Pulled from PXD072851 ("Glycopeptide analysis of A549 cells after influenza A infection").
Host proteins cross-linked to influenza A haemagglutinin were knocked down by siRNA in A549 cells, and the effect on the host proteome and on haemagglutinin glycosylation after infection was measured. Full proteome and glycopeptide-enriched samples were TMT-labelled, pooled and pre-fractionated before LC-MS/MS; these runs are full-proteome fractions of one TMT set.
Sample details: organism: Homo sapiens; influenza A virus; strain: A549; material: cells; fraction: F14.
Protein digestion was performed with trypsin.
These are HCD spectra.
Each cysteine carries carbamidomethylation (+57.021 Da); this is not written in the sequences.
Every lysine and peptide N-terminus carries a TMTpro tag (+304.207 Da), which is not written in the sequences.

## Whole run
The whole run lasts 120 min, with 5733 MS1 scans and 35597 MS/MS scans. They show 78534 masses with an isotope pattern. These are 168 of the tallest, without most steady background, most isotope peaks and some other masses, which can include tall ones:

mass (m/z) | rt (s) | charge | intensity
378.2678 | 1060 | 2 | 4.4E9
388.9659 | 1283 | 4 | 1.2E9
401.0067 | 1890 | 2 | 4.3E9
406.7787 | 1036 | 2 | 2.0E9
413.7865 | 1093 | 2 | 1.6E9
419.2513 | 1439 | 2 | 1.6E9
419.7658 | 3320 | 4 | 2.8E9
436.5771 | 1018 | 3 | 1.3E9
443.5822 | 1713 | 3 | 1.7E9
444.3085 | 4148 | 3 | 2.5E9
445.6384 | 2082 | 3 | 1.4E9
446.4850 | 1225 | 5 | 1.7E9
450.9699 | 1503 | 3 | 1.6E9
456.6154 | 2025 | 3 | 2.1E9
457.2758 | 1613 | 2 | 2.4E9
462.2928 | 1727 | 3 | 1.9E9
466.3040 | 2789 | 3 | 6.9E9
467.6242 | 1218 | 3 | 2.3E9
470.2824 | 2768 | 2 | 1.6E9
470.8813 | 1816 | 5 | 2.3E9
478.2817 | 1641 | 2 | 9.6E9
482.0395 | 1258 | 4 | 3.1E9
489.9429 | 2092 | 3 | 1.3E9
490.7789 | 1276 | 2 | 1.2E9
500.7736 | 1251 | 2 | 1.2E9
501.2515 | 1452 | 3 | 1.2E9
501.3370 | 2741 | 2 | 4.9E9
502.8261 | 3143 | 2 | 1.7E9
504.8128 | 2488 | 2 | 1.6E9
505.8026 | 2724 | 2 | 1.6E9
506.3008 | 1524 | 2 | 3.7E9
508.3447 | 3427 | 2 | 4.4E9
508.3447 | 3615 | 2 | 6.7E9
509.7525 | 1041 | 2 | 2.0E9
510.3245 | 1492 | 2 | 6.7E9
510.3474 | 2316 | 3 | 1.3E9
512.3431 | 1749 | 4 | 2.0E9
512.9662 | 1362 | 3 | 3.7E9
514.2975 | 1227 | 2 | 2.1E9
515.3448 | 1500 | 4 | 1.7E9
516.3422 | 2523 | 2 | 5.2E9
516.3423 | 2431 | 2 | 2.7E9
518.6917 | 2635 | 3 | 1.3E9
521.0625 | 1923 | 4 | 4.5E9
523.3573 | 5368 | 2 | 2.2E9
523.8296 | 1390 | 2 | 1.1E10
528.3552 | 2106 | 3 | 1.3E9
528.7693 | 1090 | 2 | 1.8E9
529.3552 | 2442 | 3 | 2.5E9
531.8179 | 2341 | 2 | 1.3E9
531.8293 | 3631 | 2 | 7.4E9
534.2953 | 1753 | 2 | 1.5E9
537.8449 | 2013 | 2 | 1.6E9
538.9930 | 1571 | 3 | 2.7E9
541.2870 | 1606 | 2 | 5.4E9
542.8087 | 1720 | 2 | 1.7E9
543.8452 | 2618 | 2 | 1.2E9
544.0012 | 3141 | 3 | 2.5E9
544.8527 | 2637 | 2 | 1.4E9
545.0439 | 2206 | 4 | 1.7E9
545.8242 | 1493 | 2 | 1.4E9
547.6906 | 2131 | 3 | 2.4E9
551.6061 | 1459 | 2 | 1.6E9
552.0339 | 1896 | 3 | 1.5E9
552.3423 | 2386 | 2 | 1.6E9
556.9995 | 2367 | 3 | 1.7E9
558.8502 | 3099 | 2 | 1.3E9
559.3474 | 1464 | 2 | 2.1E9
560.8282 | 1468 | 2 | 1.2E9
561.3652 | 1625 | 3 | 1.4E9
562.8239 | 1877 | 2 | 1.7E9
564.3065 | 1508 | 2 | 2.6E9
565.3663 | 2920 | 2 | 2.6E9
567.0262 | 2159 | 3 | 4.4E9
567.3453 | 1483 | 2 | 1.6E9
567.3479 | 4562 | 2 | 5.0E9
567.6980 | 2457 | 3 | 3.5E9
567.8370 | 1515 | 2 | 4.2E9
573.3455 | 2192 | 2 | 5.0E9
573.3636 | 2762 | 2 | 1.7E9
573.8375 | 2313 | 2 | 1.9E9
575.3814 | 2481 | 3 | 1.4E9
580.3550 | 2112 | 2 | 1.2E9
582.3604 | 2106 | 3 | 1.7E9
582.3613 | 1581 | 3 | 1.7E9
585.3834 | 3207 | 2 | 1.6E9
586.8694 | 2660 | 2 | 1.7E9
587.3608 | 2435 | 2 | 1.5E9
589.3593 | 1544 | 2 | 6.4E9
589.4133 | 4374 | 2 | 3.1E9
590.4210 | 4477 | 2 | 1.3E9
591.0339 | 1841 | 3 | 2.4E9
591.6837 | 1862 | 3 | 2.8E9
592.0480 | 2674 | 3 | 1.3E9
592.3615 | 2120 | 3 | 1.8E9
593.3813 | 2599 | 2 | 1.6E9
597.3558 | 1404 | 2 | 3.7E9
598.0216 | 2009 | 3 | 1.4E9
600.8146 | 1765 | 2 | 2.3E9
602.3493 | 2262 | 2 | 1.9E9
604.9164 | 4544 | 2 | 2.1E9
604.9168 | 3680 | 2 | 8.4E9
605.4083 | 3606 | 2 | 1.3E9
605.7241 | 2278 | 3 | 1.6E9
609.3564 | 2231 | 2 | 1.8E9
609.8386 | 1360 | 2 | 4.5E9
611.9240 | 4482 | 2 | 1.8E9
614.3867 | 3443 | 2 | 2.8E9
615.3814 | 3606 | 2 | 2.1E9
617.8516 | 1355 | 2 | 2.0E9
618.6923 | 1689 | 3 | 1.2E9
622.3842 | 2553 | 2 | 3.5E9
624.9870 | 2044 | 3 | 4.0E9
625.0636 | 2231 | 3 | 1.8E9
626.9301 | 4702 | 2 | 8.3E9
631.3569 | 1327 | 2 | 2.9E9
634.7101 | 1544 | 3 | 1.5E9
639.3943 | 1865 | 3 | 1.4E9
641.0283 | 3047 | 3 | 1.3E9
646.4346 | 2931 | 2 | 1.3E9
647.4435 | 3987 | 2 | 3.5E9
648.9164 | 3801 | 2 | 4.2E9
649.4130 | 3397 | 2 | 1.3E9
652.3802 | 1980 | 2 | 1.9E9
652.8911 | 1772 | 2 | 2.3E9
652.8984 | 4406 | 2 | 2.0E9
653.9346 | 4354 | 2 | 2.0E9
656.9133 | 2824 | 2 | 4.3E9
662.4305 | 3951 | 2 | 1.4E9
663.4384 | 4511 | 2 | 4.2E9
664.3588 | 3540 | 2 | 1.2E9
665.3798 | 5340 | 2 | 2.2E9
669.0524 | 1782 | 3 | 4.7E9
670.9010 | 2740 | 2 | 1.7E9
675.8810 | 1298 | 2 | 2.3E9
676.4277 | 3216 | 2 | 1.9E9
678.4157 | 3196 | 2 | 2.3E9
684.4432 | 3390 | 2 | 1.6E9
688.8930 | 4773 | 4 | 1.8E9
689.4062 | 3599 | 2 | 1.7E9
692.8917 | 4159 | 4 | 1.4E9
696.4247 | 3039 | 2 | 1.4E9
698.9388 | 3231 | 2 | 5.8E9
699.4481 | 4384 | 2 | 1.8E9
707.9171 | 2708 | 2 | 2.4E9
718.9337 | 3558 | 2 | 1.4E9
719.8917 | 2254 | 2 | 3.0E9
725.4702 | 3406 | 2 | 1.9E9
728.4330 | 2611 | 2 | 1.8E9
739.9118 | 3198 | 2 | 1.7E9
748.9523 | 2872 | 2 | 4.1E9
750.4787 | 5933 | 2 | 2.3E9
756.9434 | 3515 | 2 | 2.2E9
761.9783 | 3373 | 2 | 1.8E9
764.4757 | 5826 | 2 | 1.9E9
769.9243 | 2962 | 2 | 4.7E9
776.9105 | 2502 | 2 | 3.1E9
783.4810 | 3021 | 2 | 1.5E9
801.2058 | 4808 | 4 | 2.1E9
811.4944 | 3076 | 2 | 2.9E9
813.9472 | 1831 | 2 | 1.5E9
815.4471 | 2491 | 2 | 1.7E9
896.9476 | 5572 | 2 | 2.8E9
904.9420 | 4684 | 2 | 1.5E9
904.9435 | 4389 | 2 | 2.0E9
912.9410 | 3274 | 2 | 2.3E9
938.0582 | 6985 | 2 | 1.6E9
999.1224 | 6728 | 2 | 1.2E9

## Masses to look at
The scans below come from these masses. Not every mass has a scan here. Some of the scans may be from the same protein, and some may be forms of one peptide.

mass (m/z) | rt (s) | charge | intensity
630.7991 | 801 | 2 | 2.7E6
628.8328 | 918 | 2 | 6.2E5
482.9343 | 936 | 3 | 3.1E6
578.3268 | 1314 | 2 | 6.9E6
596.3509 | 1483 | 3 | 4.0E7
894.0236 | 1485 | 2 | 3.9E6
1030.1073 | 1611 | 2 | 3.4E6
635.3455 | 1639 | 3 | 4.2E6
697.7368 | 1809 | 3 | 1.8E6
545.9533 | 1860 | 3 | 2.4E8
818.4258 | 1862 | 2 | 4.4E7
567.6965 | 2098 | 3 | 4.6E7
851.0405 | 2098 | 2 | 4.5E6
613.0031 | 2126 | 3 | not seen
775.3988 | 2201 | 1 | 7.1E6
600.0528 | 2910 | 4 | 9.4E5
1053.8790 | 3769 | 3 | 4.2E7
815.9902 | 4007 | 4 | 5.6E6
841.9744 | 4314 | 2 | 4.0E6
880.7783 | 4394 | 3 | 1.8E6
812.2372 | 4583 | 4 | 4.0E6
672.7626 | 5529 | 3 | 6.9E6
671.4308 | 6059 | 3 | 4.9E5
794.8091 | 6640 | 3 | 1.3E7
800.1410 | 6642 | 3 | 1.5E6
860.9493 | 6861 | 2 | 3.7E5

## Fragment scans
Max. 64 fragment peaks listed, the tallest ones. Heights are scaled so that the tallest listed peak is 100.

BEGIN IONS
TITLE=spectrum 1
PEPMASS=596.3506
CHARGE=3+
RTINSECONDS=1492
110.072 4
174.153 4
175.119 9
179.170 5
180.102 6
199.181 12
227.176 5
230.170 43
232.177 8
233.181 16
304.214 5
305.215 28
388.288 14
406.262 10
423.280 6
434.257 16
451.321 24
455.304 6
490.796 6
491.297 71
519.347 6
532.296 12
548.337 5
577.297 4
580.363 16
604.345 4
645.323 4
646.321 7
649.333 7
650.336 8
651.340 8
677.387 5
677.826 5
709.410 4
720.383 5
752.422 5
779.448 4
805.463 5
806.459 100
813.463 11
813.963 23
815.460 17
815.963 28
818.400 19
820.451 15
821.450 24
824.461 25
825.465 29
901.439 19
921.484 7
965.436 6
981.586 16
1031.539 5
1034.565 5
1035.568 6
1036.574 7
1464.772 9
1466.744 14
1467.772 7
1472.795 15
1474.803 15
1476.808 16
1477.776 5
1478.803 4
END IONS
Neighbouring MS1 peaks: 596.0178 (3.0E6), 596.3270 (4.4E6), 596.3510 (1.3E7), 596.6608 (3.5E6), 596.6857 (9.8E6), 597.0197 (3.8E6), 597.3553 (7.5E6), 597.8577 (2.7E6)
What each peak is:
451.32	y1 +K
580.36	y2 +E
709.41	y3 +E
806.46	y4 +P
921.48	y5 +D
434.26	b1 +E
981.59	b3 +KD
491.30	b3^2
604.35	b5^2 +PE
406.26	a1
305.22	tag ion
Possible identities:
  EKDPEEK (confident)
From: Histone deacetylase 1 (HDAC1, Q13547)

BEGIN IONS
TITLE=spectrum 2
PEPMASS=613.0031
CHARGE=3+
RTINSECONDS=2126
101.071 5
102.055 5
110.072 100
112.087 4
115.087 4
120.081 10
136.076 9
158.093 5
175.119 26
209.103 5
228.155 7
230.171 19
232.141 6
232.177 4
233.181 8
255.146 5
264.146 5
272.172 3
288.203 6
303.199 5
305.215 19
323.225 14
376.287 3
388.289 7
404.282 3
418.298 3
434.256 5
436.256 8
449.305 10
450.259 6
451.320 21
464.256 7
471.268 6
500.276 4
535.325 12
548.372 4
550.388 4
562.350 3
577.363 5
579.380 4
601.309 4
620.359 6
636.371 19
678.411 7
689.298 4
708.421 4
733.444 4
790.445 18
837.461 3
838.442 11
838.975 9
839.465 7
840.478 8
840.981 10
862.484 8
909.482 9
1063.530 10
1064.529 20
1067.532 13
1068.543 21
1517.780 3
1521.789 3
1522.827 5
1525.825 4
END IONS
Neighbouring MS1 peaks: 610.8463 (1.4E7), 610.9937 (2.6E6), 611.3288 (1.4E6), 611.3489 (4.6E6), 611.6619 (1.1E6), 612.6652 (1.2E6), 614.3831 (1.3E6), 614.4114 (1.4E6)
What each peak is:
451.32	y1 +K
579.38	y2 +Q
708.42	y3 +E
837.46	y4 +E
434.26	b1 +E
620.36	b3 +VS
733.44	b4 +L
862.48	b5 +E
500.28	b6^2 +H
562.35	y2-17
101.07	immonium Q
102.06	immonium E
110.07	immonium H
305.22	tag ion
Possible identities:
  EVSLEHEEQK isolated at M+1 (fairly confident)
From: Citron Rho-interacting kinase (CIT, O14578)

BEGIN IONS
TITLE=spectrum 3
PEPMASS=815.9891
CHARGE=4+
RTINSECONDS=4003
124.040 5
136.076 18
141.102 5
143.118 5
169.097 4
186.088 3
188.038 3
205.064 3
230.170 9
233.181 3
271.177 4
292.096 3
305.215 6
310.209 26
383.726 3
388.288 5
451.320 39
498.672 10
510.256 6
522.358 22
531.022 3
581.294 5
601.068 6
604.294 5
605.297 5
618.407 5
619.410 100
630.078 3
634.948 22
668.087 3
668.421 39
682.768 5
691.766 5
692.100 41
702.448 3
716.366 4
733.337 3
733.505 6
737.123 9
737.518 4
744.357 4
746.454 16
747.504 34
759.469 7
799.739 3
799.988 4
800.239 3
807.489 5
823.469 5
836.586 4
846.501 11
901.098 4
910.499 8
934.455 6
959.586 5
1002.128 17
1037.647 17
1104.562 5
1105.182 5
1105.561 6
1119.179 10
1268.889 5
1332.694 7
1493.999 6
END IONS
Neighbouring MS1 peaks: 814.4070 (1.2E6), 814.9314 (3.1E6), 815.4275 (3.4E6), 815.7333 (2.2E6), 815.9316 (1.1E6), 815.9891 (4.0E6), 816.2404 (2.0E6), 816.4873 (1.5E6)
What each peak is:
451.32	y1 +K
522.36	y2 +A
619.41	y3 +P
310.21	y3^2
383.73	y4^2 +M[Oxidation]
823.47	y5 +G
910.50	y6 +S
737.52	b1 +K
836.59	b2 +V
1268.89	b3 +K
634.95	b3^2
1494.00	b5 +PQ
747.50	b5^2
498.67	b5^3
531.02	b6^3 +P
901.10	b8^2 +PL
601.07	b8^3
630.08	b9^3 +S
1002.13	b10^2 +D
668.42	b10^3
1037.65	b11^2 +A
692.10	b11^3
1119.18	b12^2 +Y
746.45	b12^3
702.45	y4-64
759.47	y5-64
846.50	y6-64
959.59	y7-64
799.74	parent-64^4
141.10	int. PA-28
169.10	int. PA
205.06	int. GM[Oxidation]
292.10	int. SGM[Oxidation]
510.26	int. PPLSD
581.29	int. PPLSDA
136.08	immonium Y
305.22	tag ion
799.99	parent-64^4 13C
800.24	parent-64^4 13C2
Possible identities:
  KVKPQPPLSDAYLSGM[Oxidation]PAK isolated at M+1 (confident)
From: Large proline-rich protein BAG6 (BAG6, P46379)

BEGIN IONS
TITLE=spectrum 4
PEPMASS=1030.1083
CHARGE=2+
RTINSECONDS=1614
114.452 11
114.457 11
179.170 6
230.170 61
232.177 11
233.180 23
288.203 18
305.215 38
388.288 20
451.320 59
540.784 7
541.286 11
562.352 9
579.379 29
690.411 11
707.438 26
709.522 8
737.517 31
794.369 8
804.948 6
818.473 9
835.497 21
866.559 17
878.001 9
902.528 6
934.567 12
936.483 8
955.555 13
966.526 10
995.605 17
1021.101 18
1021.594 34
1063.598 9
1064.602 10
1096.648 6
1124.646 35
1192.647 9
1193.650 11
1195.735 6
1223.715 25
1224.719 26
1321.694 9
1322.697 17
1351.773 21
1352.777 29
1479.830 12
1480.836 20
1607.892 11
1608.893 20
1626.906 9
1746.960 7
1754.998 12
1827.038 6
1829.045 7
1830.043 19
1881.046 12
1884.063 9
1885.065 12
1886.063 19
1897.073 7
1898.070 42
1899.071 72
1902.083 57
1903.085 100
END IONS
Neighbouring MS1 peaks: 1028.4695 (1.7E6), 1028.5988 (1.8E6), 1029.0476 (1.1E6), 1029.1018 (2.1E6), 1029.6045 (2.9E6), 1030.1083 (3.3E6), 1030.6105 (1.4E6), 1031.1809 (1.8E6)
What each peak is:
451.32	y1 +K
579.38	y2 +Q
707.44	y3 +Q
835.50	y4 +Q
934.57	y5 +V
1192.65	y7 +EE
1321.69	y8 +E
737.52	b1 +K
866.56	b2 +E
995.61	b3 +E
1124.65	b4 +E
1223.72	b5 +V
1351.77	b6 +Q
1479.83	b7 +Q
1607.89	b8 +Q
562.35	y2-17
690.41	y3-17
818.47	y4-17
709.52	a1
1096.65	a4
1021.10	parent-17^2
305.22	tag ion
1021.59	parent-17^2 13C
1193.65	y7 13C
1224.72	b5 13C
1322.70	y8 13C
1352.78	b6 13C
1480.84	b7 13C
1608.89	b8 13C
Possible identities:
  KEEEVQQQK isolated at M+1 (confident)
From: FAS-associated factor 2 (FAF2, Q96CS3)

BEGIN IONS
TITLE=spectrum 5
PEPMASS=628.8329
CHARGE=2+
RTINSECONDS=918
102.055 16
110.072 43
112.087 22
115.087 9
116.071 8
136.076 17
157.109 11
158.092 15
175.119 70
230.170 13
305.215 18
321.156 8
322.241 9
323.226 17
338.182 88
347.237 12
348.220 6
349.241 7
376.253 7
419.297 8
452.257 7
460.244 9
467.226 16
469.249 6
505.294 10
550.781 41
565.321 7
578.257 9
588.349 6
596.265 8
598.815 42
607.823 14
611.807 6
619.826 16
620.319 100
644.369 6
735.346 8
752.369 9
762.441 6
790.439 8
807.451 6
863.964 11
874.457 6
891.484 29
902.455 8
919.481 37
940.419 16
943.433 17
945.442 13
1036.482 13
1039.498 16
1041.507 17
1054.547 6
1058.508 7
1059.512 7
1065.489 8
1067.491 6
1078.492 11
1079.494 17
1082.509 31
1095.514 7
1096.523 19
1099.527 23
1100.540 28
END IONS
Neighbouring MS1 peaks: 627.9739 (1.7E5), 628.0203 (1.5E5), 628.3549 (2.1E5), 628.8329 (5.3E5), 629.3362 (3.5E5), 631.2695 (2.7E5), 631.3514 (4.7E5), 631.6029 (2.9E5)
What each peak is:
175.12	y1 +R
338.18	y2 +Y
467.23	y3 +E
596.27	y4 +E
752.37	y5 +R
376.25	b1 +A
505.29	b2 +E
790.44	b4 +RE
919.48	b5 +E
460.24	b5^2
157.11	y1-18
158.09	y1-17
321.16	y2-17
578.26	y4-18
735.35	y5-17
644.37	b3-17
902.46	b5-17
762.44	a4
891.48	a5
619.83	parent-18^2
620.32	parent-17^2
102.06	immonium E
112.09	immonium R-17
136.08	immonium Y
305.22	tag ion
Possible identities:
  AEREEYR (confident)
From: LIM and calponin homology domains-containing protein 1 (LIMCH1, Q9UPQ0)

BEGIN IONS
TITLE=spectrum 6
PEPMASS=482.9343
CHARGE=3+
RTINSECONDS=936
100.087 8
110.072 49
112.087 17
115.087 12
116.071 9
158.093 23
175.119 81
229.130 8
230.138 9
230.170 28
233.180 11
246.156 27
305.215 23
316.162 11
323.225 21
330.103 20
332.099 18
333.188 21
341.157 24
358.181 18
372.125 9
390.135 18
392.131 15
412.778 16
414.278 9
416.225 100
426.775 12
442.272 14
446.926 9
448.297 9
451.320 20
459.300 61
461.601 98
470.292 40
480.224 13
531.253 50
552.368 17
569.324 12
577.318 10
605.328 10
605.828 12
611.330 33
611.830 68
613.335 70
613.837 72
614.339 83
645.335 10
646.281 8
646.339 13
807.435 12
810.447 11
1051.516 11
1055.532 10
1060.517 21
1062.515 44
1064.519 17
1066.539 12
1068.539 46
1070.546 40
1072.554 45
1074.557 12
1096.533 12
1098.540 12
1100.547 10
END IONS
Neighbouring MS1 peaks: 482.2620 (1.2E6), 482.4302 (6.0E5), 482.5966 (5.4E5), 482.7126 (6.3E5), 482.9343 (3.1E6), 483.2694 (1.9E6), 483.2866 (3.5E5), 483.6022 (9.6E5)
What each peak is:
175.12	y1 +R
246.16	y2 +A
333.19	y3 +S
480.22	y4 +M[Oxidation]
426.78	b2^2 +KD
158.09	y1-17
229.13	y2-17
316.16	y3-17
416.23	y4-64
531.25	y5-64
646.28	y6-64
461.60	parent-64^3
112.09	immonium R-17
305.22	tag ion
Possible identities:
  KDDM[Oxidation]SAR (fairly confident)
From: LIM and calponin homology domains-containing protein 1 (LIMCH1, Q9UPQ0)

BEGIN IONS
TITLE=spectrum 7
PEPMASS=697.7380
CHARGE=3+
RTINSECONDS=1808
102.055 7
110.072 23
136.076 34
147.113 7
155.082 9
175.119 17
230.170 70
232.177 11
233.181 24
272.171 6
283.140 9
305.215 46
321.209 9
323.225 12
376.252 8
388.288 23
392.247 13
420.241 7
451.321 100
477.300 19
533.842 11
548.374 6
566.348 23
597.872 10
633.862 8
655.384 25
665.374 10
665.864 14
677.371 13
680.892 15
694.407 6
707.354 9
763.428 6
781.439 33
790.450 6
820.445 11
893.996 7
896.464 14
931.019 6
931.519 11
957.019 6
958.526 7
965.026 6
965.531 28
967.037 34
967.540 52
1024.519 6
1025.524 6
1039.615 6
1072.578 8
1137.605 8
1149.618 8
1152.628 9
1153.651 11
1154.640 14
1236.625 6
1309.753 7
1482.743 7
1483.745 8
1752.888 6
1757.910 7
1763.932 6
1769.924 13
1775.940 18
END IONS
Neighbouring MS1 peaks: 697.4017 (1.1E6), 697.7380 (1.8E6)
What each peak is:
451.32	y1 +K
566.35	y2 +D
694.41	y3 +Q
781.44	y4 +S
896.46	y5 +D
1024.52	y6 +Q
1137.61	y7 +L
392.25	b1 +S
477.30	b3^2 +KE
533.84	b4^2 +L
597.87	b5^2 +Q
1309.75	b6 +D
655.38	b6^2
820.45	b9^2 +SQD
763.43	y4-18
102.06	immonium E
305.22	tag ion
1025.52	y6 13C
Possible identities:
  SKELQDSQDK isolated at M+1 (confident)
From: Citron Rho-interacting kinase (CIT, O14578)

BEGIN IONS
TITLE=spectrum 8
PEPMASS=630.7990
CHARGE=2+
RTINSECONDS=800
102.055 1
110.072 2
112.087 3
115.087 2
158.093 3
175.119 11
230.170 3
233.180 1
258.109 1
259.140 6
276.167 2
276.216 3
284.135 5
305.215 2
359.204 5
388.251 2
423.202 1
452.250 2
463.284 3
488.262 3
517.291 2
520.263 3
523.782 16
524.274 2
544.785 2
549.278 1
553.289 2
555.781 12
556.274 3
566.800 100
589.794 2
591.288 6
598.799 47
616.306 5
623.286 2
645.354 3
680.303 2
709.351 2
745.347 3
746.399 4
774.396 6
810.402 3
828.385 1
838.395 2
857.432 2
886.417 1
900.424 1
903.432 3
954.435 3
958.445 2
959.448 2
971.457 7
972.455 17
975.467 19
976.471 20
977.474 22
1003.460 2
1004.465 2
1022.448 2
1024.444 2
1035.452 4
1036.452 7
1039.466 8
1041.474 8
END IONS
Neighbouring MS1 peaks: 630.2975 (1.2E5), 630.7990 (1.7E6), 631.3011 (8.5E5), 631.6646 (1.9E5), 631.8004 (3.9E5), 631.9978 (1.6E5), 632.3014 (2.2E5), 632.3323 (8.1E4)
What each peak is:
175.12	y1 +R
276.17	y2 +T
423.20	y3 +M[Oxidation]
680.30	y5 +QE
452.25	b1 +M[Oxidation]
709.35	b3 +EQ
838.40	b4 +E
158.09	y1-17
259.14	y2-17
359.20	y3-64
616.31	y5-64
745.35	y6-64
517.29	b2-64
645.35	b3-64
774.40	b4-64
810.40	a4
598.80	parent-64^2
102.06	immonium E
112.09	immonium R-17
305.22	tag ion
Possible identities:
  M[Oxidation]EQEM[Oxidation]TR (fairly confident)
From: Citron Rho-interacting kinase (CIT, O14578)

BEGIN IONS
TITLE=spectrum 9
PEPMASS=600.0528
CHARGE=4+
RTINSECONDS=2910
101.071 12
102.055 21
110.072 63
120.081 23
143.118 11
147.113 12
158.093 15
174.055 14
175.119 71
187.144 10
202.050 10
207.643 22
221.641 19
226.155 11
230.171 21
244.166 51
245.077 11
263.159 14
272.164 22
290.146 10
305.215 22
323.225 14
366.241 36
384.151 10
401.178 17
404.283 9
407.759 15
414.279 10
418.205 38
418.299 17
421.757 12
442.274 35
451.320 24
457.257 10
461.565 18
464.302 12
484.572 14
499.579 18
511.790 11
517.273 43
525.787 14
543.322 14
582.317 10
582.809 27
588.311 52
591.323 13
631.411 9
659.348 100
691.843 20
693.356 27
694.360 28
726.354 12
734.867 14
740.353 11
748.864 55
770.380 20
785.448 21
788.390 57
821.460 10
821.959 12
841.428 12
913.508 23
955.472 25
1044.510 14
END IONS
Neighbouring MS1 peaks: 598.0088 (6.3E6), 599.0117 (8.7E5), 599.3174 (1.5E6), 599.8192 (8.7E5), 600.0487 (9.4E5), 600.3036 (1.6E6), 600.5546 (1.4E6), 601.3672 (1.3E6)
What each peak is:
175.12	y1 +R
290.15	y2 +D
418.21	y3 +Q
517.27	y4 +V
588.31	y5 +A
659.35	y6 +A
788.39	y7 +E
442.27	b1 +H
221.64	b1^2
543.32	b2 +T
272.16	b2^2
785.45	b4 +LE
913.51	b5 +Q
457.26	b5^2
525.79	b6^2 +H
582.81	b7^2 +N
691.84	b8^2 +W[Dioxidation]
461.57	b8^3
748.86	b9^2 +N
499.58	b9^3
158.09	y1-17
401.18	y3-17
770.38	y7-18
263.16	b2-18^2
740.35	b9-17^2
414.28	a1
101.07	immonium Q
102.06	immonium E
110.07	immonium H
305.22	tag ion
Possible identities:
  HTLEQHNW[Dioxidation]NIEAAVQDR (fairly confident)
From: FAS-associated factor 2 (FAF2, Q96CS3)

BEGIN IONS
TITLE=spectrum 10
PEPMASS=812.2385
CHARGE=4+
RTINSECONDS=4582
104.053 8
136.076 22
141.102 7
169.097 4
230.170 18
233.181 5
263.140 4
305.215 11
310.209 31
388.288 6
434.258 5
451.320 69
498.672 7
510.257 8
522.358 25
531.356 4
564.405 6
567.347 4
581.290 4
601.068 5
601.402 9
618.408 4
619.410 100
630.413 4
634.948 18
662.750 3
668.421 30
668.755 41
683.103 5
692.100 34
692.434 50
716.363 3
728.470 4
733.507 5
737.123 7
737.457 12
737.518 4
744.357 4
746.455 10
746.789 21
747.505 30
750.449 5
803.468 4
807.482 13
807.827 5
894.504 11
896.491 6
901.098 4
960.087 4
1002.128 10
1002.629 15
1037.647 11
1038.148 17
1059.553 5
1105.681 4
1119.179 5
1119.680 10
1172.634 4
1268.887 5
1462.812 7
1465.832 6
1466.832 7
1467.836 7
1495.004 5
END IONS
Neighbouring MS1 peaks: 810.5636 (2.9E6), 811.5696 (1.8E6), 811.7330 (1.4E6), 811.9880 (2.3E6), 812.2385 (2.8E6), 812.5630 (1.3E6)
What each peak is:
451.32	y1 +K
522.36	y2 +A
619.41	y3 +P
310.21	y3^2
750.45	y4 +M
894.50	y6 +SG
737.52	b1 +K
1268.89	b3 +VK
634.95	b3^2
747.51	b5^2 +PQ
498.67	b5^3
901.10	b8^2 +PPL
601.07	b8^3
1002.13	b10^2 +SD
668.42	b10^3
1037.65	b11^2 +A
692.10	b11^3
1119.18	b12^2 +Y
746.46	b12^3
601.40	y3-18
141.10	int. PA-28
169.10	int. PA
510.26	int. PPLSD
581.29	int. PPLSDA
104.05	immonium M
136.08	immonium Y
305.22	tag ion
668.76	b10^3 13C
692.43	b11^3 13C
746.79	b12^3 13C
1002.63	b10^2 13C
1038.15	b11^2 13C
1119.68	b12^2 13C
Possible identities:
  KVKPQPPLSDAYLSGMPAK isolated at M+2 (confident)
From: Large proline-rich protein BAG6 (BAG6, P46379)

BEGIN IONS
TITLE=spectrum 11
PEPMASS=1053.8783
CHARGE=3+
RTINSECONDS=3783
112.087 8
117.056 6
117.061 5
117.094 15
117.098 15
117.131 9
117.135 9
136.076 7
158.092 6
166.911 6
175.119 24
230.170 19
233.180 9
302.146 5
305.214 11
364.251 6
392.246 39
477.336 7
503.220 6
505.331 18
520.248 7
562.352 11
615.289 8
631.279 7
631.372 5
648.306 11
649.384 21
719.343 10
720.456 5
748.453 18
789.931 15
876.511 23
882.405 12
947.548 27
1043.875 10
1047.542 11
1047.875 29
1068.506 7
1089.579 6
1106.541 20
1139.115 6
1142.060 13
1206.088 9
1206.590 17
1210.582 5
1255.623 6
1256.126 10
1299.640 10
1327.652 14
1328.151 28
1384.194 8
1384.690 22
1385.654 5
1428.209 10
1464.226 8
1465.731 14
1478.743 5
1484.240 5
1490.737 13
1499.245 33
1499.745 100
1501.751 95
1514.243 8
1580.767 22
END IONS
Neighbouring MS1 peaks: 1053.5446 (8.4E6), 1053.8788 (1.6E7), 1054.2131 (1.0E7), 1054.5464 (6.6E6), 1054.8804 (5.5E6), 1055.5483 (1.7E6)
What each peak is: -
Possible identities: unassigned

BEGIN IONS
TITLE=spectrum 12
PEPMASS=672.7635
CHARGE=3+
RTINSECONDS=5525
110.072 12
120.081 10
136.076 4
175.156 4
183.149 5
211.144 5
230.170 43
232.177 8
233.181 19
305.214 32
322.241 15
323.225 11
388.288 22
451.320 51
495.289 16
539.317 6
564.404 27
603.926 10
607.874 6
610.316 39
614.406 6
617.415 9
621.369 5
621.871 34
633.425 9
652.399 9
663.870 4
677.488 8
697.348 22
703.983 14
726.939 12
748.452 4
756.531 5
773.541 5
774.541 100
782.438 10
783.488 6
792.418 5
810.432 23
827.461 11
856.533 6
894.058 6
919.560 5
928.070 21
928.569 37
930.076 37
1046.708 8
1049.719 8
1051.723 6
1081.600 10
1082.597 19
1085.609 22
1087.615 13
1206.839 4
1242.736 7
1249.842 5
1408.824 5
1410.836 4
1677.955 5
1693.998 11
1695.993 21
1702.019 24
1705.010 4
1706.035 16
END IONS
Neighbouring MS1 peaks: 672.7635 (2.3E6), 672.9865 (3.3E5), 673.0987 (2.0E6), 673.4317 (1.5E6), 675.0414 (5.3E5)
What each peak is:
451.32	y1 +K
564.40	y2 +L
677.49	y3 +L
774.54	y4 +P
1206.84	y5 +K
603.93	y5^2
703.98	y7^2 +SI
495.29	b1 +W[Trp->Kynurenin]
610.32	b2 +D
697.35	b3 +S
810.43	b4 +I
1242.74	b5 +K
621.87	b5^2
726.94	b7^2 +PL
783.49	b8^2 +L
756.53	y4-18
792.42	b4-18
782.44	a4
633.43	int. SIK
748.45	int. DSIK
305.21	tag ion
Possible identities:
  W[Trp->Kynurenin]DSIKPLLK (fairly confident)
From: Triple functional domain protein (TRIO, O75962)

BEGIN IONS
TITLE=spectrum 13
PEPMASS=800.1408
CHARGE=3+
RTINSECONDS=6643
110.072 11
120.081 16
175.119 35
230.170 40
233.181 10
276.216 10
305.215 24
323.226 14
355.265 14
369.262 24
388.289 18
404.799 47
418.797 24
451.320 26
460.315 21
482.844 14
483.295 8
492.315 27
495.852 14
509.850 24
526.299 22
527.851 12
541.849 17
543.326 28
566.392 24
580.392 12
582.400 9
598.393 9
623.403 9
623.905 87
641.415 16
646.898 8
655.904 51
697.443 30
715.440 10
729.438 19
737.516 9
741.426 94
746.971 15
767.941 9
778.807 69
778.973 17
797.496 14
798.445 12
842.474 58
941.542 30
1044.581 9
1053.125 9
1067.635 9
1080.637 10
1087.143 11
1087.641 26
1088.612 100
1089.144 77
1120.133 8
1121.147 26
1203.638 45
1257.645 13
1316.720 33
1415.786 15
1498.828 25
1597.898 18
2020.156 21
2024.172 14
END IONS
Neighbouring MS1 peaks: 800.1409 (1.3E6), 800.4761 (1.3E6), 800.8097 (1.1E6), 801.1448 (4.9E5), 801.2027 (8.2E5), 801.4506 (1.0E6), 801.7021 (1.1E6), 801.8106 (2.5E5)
What each peak is:
175.12	y1 +R
543.33	y5
741.43	y7 +PT
842.47	y8 +T
941.54	y9 +V
1088.61	y10 +F
1203.64	y11 +D
1316.72	y12 +L
1415.79	y13 +V
737.52	b1 +K
369.26	b1^2
418.80	b2^2 +V
492.32	b3^2 +M[Oxidation]
541.85	b4^2 +V
598.39	b5^2 +L
655.90	b6^2 +D
729.44	b7^2 +F
778.97	b8^2 +V
526.30	y5-17
1498.83	y14-64
1597.90	y15-64
646.90	b6-18^2
1053.13	b14-18^2
778.81	parent-64^3
120.08	immonium F
305.22	tag ion
Possible identities:
  KVM[Oxidation]VLDFVTPTPLGTR (confident)
From: Thioredoxin reductase 1, cytoplasmic (TXNRD1, Q16881)

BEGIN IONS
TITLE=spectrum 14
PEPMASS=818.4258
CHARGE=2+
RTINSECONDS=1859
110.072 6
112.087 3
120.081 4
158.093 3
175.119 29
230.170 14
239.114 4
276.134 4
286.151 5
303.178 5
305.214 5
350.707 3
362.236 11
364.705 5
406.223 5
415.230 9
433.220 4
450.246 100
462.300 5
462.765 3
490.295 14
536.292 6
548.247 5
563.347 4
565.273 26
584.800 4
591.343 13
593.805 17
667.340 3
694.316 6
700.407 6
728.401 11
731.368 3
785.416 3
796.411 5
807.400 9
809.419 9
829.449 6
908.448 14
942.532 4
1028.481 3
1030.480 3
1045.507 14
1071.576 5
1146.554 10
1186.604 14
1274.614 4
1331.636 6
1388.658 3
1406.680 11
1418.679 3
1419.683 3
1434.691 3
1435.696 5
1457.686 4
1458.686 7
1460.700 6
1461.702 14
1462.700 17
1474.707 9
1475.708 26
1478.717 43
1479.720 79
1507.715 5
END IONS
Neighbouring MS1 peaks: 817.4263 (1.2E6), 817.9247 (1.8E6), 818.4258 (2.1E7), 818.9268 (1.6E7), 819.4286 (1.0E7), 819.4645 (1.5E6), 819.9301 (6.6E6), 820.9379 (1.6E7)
What each peak is:
175.12	y1 +R
303.18	y2 +Q
450.25	y3 +F
565.27	y4 +D
694.32	y5 +E
807.40	y6 +L
908.45	y7 +T
1045.51	y8 +H
1146.55	y9 +T
1274.61	y10 +Q
362.24	b1 +G
490.30	b2 +Q
591.34	b3 +T
728.40	b4 +H
829.45	b5 +T
415.23	b5^2
942.53	b6 +L
1071.58	b7 +E
536.29	b7^2
1186.60	b8 +D
593.81	b8^2
667.34	b9^2 +F
731.37	b10^2 +Q
158.09	y1-17
286.15	y2-17
433.22	y3-17
548.25	y4-17
1028.48	y8-17
406.22	b5-18^2
462.77	b6-18^2
584.80	b8-18^2
462.30	a2
563.35	a3
700.41	a4
809.42	parent-18^2
239.11	int. TH
276.13	int. FQ
110.07	immonium H
112.09	immonium R-17
120.08	immonium F
305.21	tag ion
Possible identities:
  GQTHTLEDFQR (confident)
From: 3-hydroxyacyl-CoA dehydrogenase type-2 (HSD17B10, Q99714)

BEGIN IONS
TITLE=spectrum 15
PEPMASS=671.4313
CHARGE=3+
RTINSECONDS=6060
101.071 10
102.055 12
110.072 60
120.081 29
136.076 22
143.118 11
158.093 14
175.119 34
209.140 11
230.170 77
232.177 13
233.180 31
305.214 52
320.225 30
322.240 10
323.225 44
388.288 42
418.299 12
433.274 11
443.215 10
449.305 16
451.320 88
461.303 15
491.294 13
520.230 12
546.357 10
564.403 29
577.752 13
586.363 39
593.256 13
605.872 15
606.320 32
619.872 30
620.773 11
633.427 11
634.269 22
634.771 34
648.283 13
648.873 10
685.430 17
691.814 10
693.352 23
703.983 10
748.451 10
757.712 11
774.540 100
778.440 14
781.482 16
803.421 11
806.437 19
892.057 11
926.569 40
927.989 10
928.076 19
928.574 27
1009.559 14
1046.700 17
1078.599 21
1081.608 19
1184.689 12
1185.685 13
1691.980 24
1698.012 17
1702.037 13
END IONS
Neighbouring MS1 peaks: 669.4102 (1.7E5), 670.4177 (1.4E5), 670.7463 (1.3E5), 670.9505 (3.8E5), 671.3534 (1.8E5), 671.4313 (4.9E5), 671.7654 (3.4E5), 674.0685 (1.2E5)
Relative to scan 12, this peptide measures about 4.00 Da lighter. Recurring here: that scan's y1, y2, y4 and y7^2. Shifted by that mass, divided by the ion's charge: scan 12's b1 to 491.29, b2 to 606.32, b3 to 693.35, b4 to 806.44, b5^2 to 619.87.
What each peak is:
451.32	y1 +K
564.40	y2 +L
774.54	y4 +PL
703.98	y7^2 +SIK
491.29	b1 +W
606.32	b2 +D
693.35	b3 +S
806.44	b4 +I
619.87	b5^2 +K
781.48	b8^2 +PLL
778.44	a4
633.43	int. SIK
748.45	int. DSIK
305.21	tag ion
Possible identities:
  WDSIKPLLK (confident)
From: Triple functional domain protein (TRIO, O75962)

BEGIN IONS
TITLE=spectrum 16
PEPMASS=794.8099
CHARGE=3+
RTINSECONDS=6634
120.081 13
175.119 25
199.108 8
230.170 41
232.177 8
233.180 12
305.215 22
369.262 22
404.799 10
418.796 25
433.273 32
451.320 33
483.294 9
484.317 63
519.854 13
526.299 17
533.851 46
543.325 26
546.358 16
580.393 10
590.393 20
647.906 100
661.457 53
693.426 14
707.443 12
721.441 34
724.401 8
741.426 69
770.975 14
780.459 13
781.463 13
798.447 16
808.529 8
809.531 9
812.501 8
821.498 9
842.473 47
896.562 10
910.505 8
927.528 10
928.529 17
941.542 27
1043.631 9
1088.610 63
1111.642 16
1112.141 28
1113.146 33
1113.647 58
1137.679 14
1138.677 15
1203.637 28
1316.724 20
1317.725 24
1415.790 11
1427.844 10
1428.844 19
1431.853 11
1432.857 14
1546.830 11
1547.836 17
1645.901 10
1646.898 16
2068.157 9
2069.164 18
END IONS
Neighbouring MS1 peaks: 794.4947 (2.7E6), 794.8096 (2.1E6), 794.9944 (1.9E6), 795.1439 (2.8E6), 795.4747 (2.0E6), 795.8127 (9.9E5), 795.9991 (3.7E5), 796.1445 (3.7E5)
Relative to scan 13, this peptide measures about 15.99 Da lighter. Recurring here: scan 13's y5, y7, y8, y9, y10, y11, y12 and y13. Shifted by that mass, divided by the ion's charge: scan 13's b3^2 to 484.32, b4^2 to 533.85, b5^2 to 590.39, b6^2 to 647.91, b7^2 to 721.44.
What each peak is:
175.12	y1 +R
543.33	y5
741.43	y7 +PT
842.47	y8 +T
941.54	y9 +V
1088.61	y10 +F
1203.64	y11 +D
1316.72	y12 +L
1415.79	y13 +V
1546.83	y14 +M
1645.90	y15 +V
369.26	b1^2 +K
418.80	b2^2 +V
484.32	b3^2 +M
533.85	b4^2 +V
590.39	b5^2 +L
647.91	b6^2 +D
721.44	b7^2 +F
770.98	b8^2 +V
821.50	b9^2 +T
526.30	y5-17
724.40	y7-17
812.50	b9-18^2
199.11	int. TP
120.08	immonium F
305.22	tag ion
1317.73	y12 13C
1547.84	y14 13C
1646.90	y15 13C
Possible identities:
  KVMVLDFVTPTPLGTR (confident)
From: Thioredoxin reductase 1, cytoplasmic (TXNRD1, Q16881)
Another precursor seems to contribute: QLFSFPIK [z=2] - y1 451.32, b2 546.36, y3 661.46, b3 693.43, b4 780.46, y4 808.53, b5 927.53

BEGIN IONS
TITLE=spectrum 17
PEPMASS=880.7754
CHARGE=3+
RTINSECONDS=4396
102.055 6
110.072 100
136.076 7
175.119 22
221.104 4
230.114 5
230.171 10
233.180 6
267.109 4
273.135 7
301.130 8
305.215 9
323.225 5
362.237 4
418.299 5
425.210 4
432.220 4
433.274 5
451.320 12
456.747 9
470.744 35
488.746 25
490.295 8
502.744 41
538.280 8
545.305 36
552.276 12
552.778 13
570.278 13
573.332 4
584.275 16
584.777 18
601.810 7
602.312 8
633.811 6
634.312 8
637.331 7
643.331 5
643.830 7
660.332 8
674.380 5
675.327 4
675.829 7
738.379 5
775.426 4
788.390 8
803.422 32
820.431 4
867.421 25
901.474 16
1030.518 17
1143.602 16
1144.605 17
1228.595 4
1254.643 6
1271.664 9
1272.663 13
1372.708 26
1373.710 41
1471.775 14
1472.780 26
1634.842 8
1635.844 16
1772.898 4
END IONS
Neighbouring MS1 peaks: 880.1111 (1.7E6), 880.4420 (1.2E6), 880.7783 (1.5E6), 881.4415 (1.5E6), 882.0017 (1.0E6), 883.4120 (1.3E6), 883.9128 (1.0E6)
What each peak is: -
Possible identities: unidentified

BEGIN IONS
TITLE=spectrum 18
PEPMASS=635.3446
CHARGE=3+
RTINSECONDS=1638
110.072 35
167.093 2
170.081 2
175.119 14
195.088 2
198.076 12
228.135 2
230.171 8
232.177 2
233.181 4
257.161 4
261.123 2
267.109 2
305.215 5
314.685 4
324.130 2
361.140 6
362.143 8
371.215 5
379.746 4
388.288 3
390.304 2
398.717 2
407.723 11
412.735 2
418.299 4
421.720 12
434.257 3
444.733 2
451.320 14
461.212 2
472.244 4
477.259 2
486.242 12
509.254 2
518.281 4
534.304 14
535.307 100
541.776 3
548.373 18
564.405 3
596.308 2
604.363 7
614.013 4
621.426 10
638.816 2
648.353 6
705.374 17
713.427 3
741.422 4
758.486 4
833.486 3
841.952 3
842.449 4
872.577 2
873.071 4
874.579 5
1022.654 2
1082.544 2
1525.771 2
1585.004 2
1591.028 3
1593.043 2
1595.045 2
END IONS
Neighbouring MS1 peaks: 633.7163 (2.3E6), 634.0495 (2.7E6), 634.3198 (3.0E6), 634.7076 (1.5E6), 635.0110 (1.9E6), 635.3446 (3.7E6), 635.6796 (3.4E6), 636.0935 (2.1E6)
What each peak is:
451.32	y1 +K
564.41	y2 +I
621.43	y3 +G
758.49	y4 +H
379.75	y4^2
418.30	b1 +I
604.36	b3 +GE
741.42	b4 +H
371.22	b4^2
444.73	b5^2 +M[Oxidation]
509.25	b6^2 +E
1082.54	b7-64
390.30	a1
713.43	a4
614.01	parent-64^3
324.13	int. GEH
110.07	immonium H
305.22	tag ion
Possible identities:
  IGEHM[Oxidation]EEHGIK (confident)
From: Thioredoxin reductase 1, cytoplasmic (TXNRD1, Q16881)

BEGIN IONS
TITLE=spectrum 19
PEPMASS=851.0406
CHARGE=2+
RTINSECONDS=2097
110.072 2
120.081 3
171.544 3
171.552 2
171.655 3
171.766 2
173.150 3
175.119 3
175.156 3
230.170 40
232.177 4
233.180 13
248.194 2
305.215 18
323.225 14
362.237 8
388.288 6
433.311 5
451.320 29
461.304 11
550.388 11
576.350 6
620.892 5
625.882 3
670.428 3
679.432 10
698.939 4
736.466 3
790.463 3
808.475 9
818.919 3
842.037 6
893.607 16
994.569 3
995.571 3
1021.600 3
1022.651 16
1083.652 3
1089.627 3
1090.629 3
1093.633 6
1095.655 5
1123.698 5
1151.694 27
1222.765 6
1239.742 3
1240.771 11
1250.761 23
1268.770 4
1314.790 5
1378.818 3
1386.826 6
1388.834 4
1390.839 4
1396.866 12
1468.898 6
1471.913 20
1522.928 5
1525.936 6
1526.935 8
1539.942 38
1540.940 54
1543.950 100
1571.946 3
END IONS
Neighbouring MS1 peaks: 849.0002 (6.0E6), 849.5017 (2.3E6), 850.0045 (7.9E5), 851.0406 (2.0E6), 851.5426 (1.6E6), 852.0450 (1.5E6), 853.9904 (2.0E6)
What each peak is:
451.32	y1 +K
550.39	y2 +V
679.43	y3 +E
808.48	y4 +E
1240.77	y5 +K
620.89	y5^2
670.43	y6^2 +V
362.24	b1 +G
461.30	b2 +V
893.61	b3 +K
1022.65	b4 +E
1151.69	b5 +E
576.35	b5^2
1250.76	b6 +V
625.88	b6^2
790.46	y4-18
1222.77	y5-18
433.31	a2
1123.70	a5
842.04	parent-18^2
305.22	tag ion
Possible identities:
  GVKEEVK (confident)
From: Histone deacetylase 1 (HDAC1, Q13547)

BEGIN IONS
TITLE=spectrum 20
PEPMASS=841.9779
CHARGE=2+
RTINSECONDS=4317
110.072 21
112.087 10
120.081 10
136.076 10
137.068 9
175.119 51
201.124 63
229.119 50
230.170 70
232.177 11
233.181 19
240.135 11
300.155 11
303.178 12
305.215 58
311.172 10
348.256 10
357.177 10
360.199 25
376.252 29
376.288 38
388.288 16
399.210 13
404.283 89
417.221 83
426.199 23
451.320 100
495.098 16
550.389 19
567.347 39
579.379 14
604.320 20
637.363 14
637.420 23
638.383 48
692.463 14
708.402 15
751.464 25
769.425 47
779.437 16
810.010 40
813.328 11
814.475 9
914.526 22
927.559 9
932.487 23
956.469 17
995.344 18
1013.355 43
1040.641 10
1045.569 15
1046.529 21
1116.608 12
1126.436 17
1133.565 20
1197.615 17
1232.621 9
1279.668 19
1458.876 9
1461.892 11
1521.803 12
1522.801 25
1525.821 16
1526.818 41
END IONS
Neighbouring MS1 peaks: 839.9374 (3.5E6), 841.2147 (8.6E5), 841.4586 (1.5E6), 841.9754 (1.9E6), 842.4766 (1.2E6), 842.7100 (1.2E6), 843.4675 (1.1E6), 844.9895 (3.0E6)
What each peak is:
451.32	y1 +K
550.39	y2 +V
637.42	y3 +S
751.46	y4 +N
914.53	y5 +Y
1045.57	y6 +M
1116.61	y7 +A
1279.67	y8 +Y
404.28	b1 +V
567.35	b2 +Y
638.38	b3 +A
769.43	b4 +M
932.49	b5 +Y
1046.53	b6 +N
1133.57	b7 +S
1232.62	b8 +V
376.29	a1
136.08	immonium Y
305.22	tag ion
Possible identities:
  VYAMYNSVK (confident)
From: Fibronectin type III domain-containing protein 3B (FNDC3B, Q53EP0)

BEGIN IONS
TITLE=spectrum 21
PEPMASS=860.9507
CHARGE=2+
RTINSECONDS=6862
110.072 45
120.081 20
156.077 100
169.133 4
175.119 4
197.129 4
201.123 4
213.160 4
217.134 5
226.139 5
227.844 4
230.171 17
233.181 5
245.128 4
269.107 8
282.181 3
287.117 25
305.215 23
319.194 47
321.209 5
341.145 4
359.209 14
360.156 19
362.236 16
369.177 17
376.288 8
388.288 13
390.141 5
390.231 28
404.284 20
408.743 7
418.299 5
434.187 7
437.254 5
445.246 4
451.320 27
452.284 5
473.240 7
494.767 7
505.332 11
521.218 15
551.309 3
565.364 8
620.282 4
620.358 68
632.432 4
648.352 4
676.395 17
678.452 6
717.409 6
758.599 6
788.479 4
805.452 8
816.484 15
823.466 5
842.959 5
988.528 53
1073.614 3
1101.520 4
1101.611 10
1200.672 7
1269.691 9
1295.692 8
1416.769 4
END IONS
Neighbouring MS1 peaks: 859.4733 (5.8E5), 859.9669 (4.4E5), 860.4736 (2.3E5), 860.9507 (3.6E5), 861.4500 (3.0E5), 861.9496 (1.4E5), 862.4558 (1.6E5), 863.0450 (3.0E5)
What each peak is:
156.08	y1 +H
287.12	y2 +M
434.19	y3 +F
521.22	y4 +S
620.28	y5 +V
404.28	b1 +V
505.33	b2 +T
620.36	b3 +D
717.41	b4 +P
816.48	b5 +V
988.53	b7 +GD
1101.61	b8 +I
1200.67	b9 +V
269.11	y2-18
1269.69	b10-18
1416.77	b11-18
376.29	a1
788.48	a5
1073.61	a8
169.13	int. PV-28
197.13	int. PV
213.16	int. IV
369.18	int. DPVG
110.07	immonium H
120.08	immonium F
305.22	tag ion
Possible identities:
  VTDPVGDIVSFMH (confident)
From: FAS-associated factor 2 (FAF2, Q96CS3)

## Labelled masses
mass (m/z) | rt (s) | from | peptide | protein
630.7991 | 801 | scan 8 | M[Oxidation]EQEM[Oxidation]TR | CIT
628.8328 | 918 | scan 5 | AEREEYR | LIMCH1
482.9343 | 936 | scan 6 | KDDM[Oxidation]SAR | LIMCH1
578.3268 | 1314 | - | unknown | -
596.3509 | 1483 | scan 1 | EKDPEEK | HDAC1
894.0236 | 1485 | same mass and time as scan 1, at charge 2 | EKDPEEK | HDAC1
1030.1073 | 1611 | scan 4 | KEEEVQQQK isolated at M+1 | FAF2
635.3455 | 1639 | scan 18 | IGEHM[Oxidation]EEHGIK | TXNRD1
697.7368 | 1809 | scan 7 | SKELQDSQDK isolated at M+1 | CIT
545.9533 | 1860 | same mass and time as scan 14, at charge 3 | GQTHTLEDFQR | HSD17B10
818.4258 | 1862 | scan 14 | GQTHTLEDFQR | HSD17B10
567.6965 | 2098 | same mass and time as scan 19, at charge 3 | GVKEEVK | HDAC1
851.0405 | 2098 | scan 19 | GVKEEVK | HDAC1
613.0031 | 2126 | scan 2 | EVSLEHEEQK isolated at M+1 | CIT
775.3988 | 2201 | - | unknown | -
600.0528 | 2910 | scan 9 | HTLEQHNW[Dioxidation]NIEAAVQDR | FAF2
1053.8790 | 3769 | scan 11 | unknown | -
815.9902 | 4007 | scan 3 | KVKPQPPLSDAYLSGM[Oxidation]PAK isolated at M+1 | BAG6
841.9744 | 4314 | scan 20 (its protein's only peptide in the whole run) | VYAMYNSVK | FNDC3B (rests on one peptide)
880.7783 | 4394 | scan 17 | unknown | -
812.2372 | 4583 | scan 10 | KVKPQPPLSDAYLSGMPAK isolated at M+2 | BAG6
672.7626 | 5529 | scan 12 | W[Trp->Kynurenin]DSIKPLLK | TRIO
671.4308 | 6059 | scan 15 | WDSIKPLLK | TRIO
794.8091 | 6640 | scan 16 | KVMVLDFVTPTPLGTR | TXNRD1
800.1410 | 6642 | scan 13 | KVM[Oxidation]VLDFVTPTPLGTR | TXNRD1
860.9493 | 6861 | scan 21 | VTDPVGDIVSFMH | FAF2

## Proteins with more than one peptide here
- Scans 1 and 19: 2 peptides of Histone deacetylase 1 (HDAC1, Q13547). These scans cover residues 450-456 and 474-480 of its 482 residues.
- Scans 2, 7 and 8: 3 peptides of Citron Rho-interacting kinase (CIT, O14578). These scans cover residues 455-464, 468-474 and 860-869 of its 2027 residues.
- Scans 4, 9 and 21: 3 peptides of FAS-associated factor 2 (FAF2, Q96CS3). These scans cover residues 34-50, 129-141 and 321-329 of its 445 residues.
- Scans 5 and 6: 2 peptides of LIM and calponin homology domains-containing protein 1 (LIMCH1, Q9UPQ0). These scans cover residues 247-253 and 289-295 of its 1083 residues.
- Scans 13, 16 and 18: 2 peptides of Thioredoxin reductase 1, cytoplasmic (TXNRD1, Q16881). These scans cover residues 187-202 and 386-396 of its 649 residues.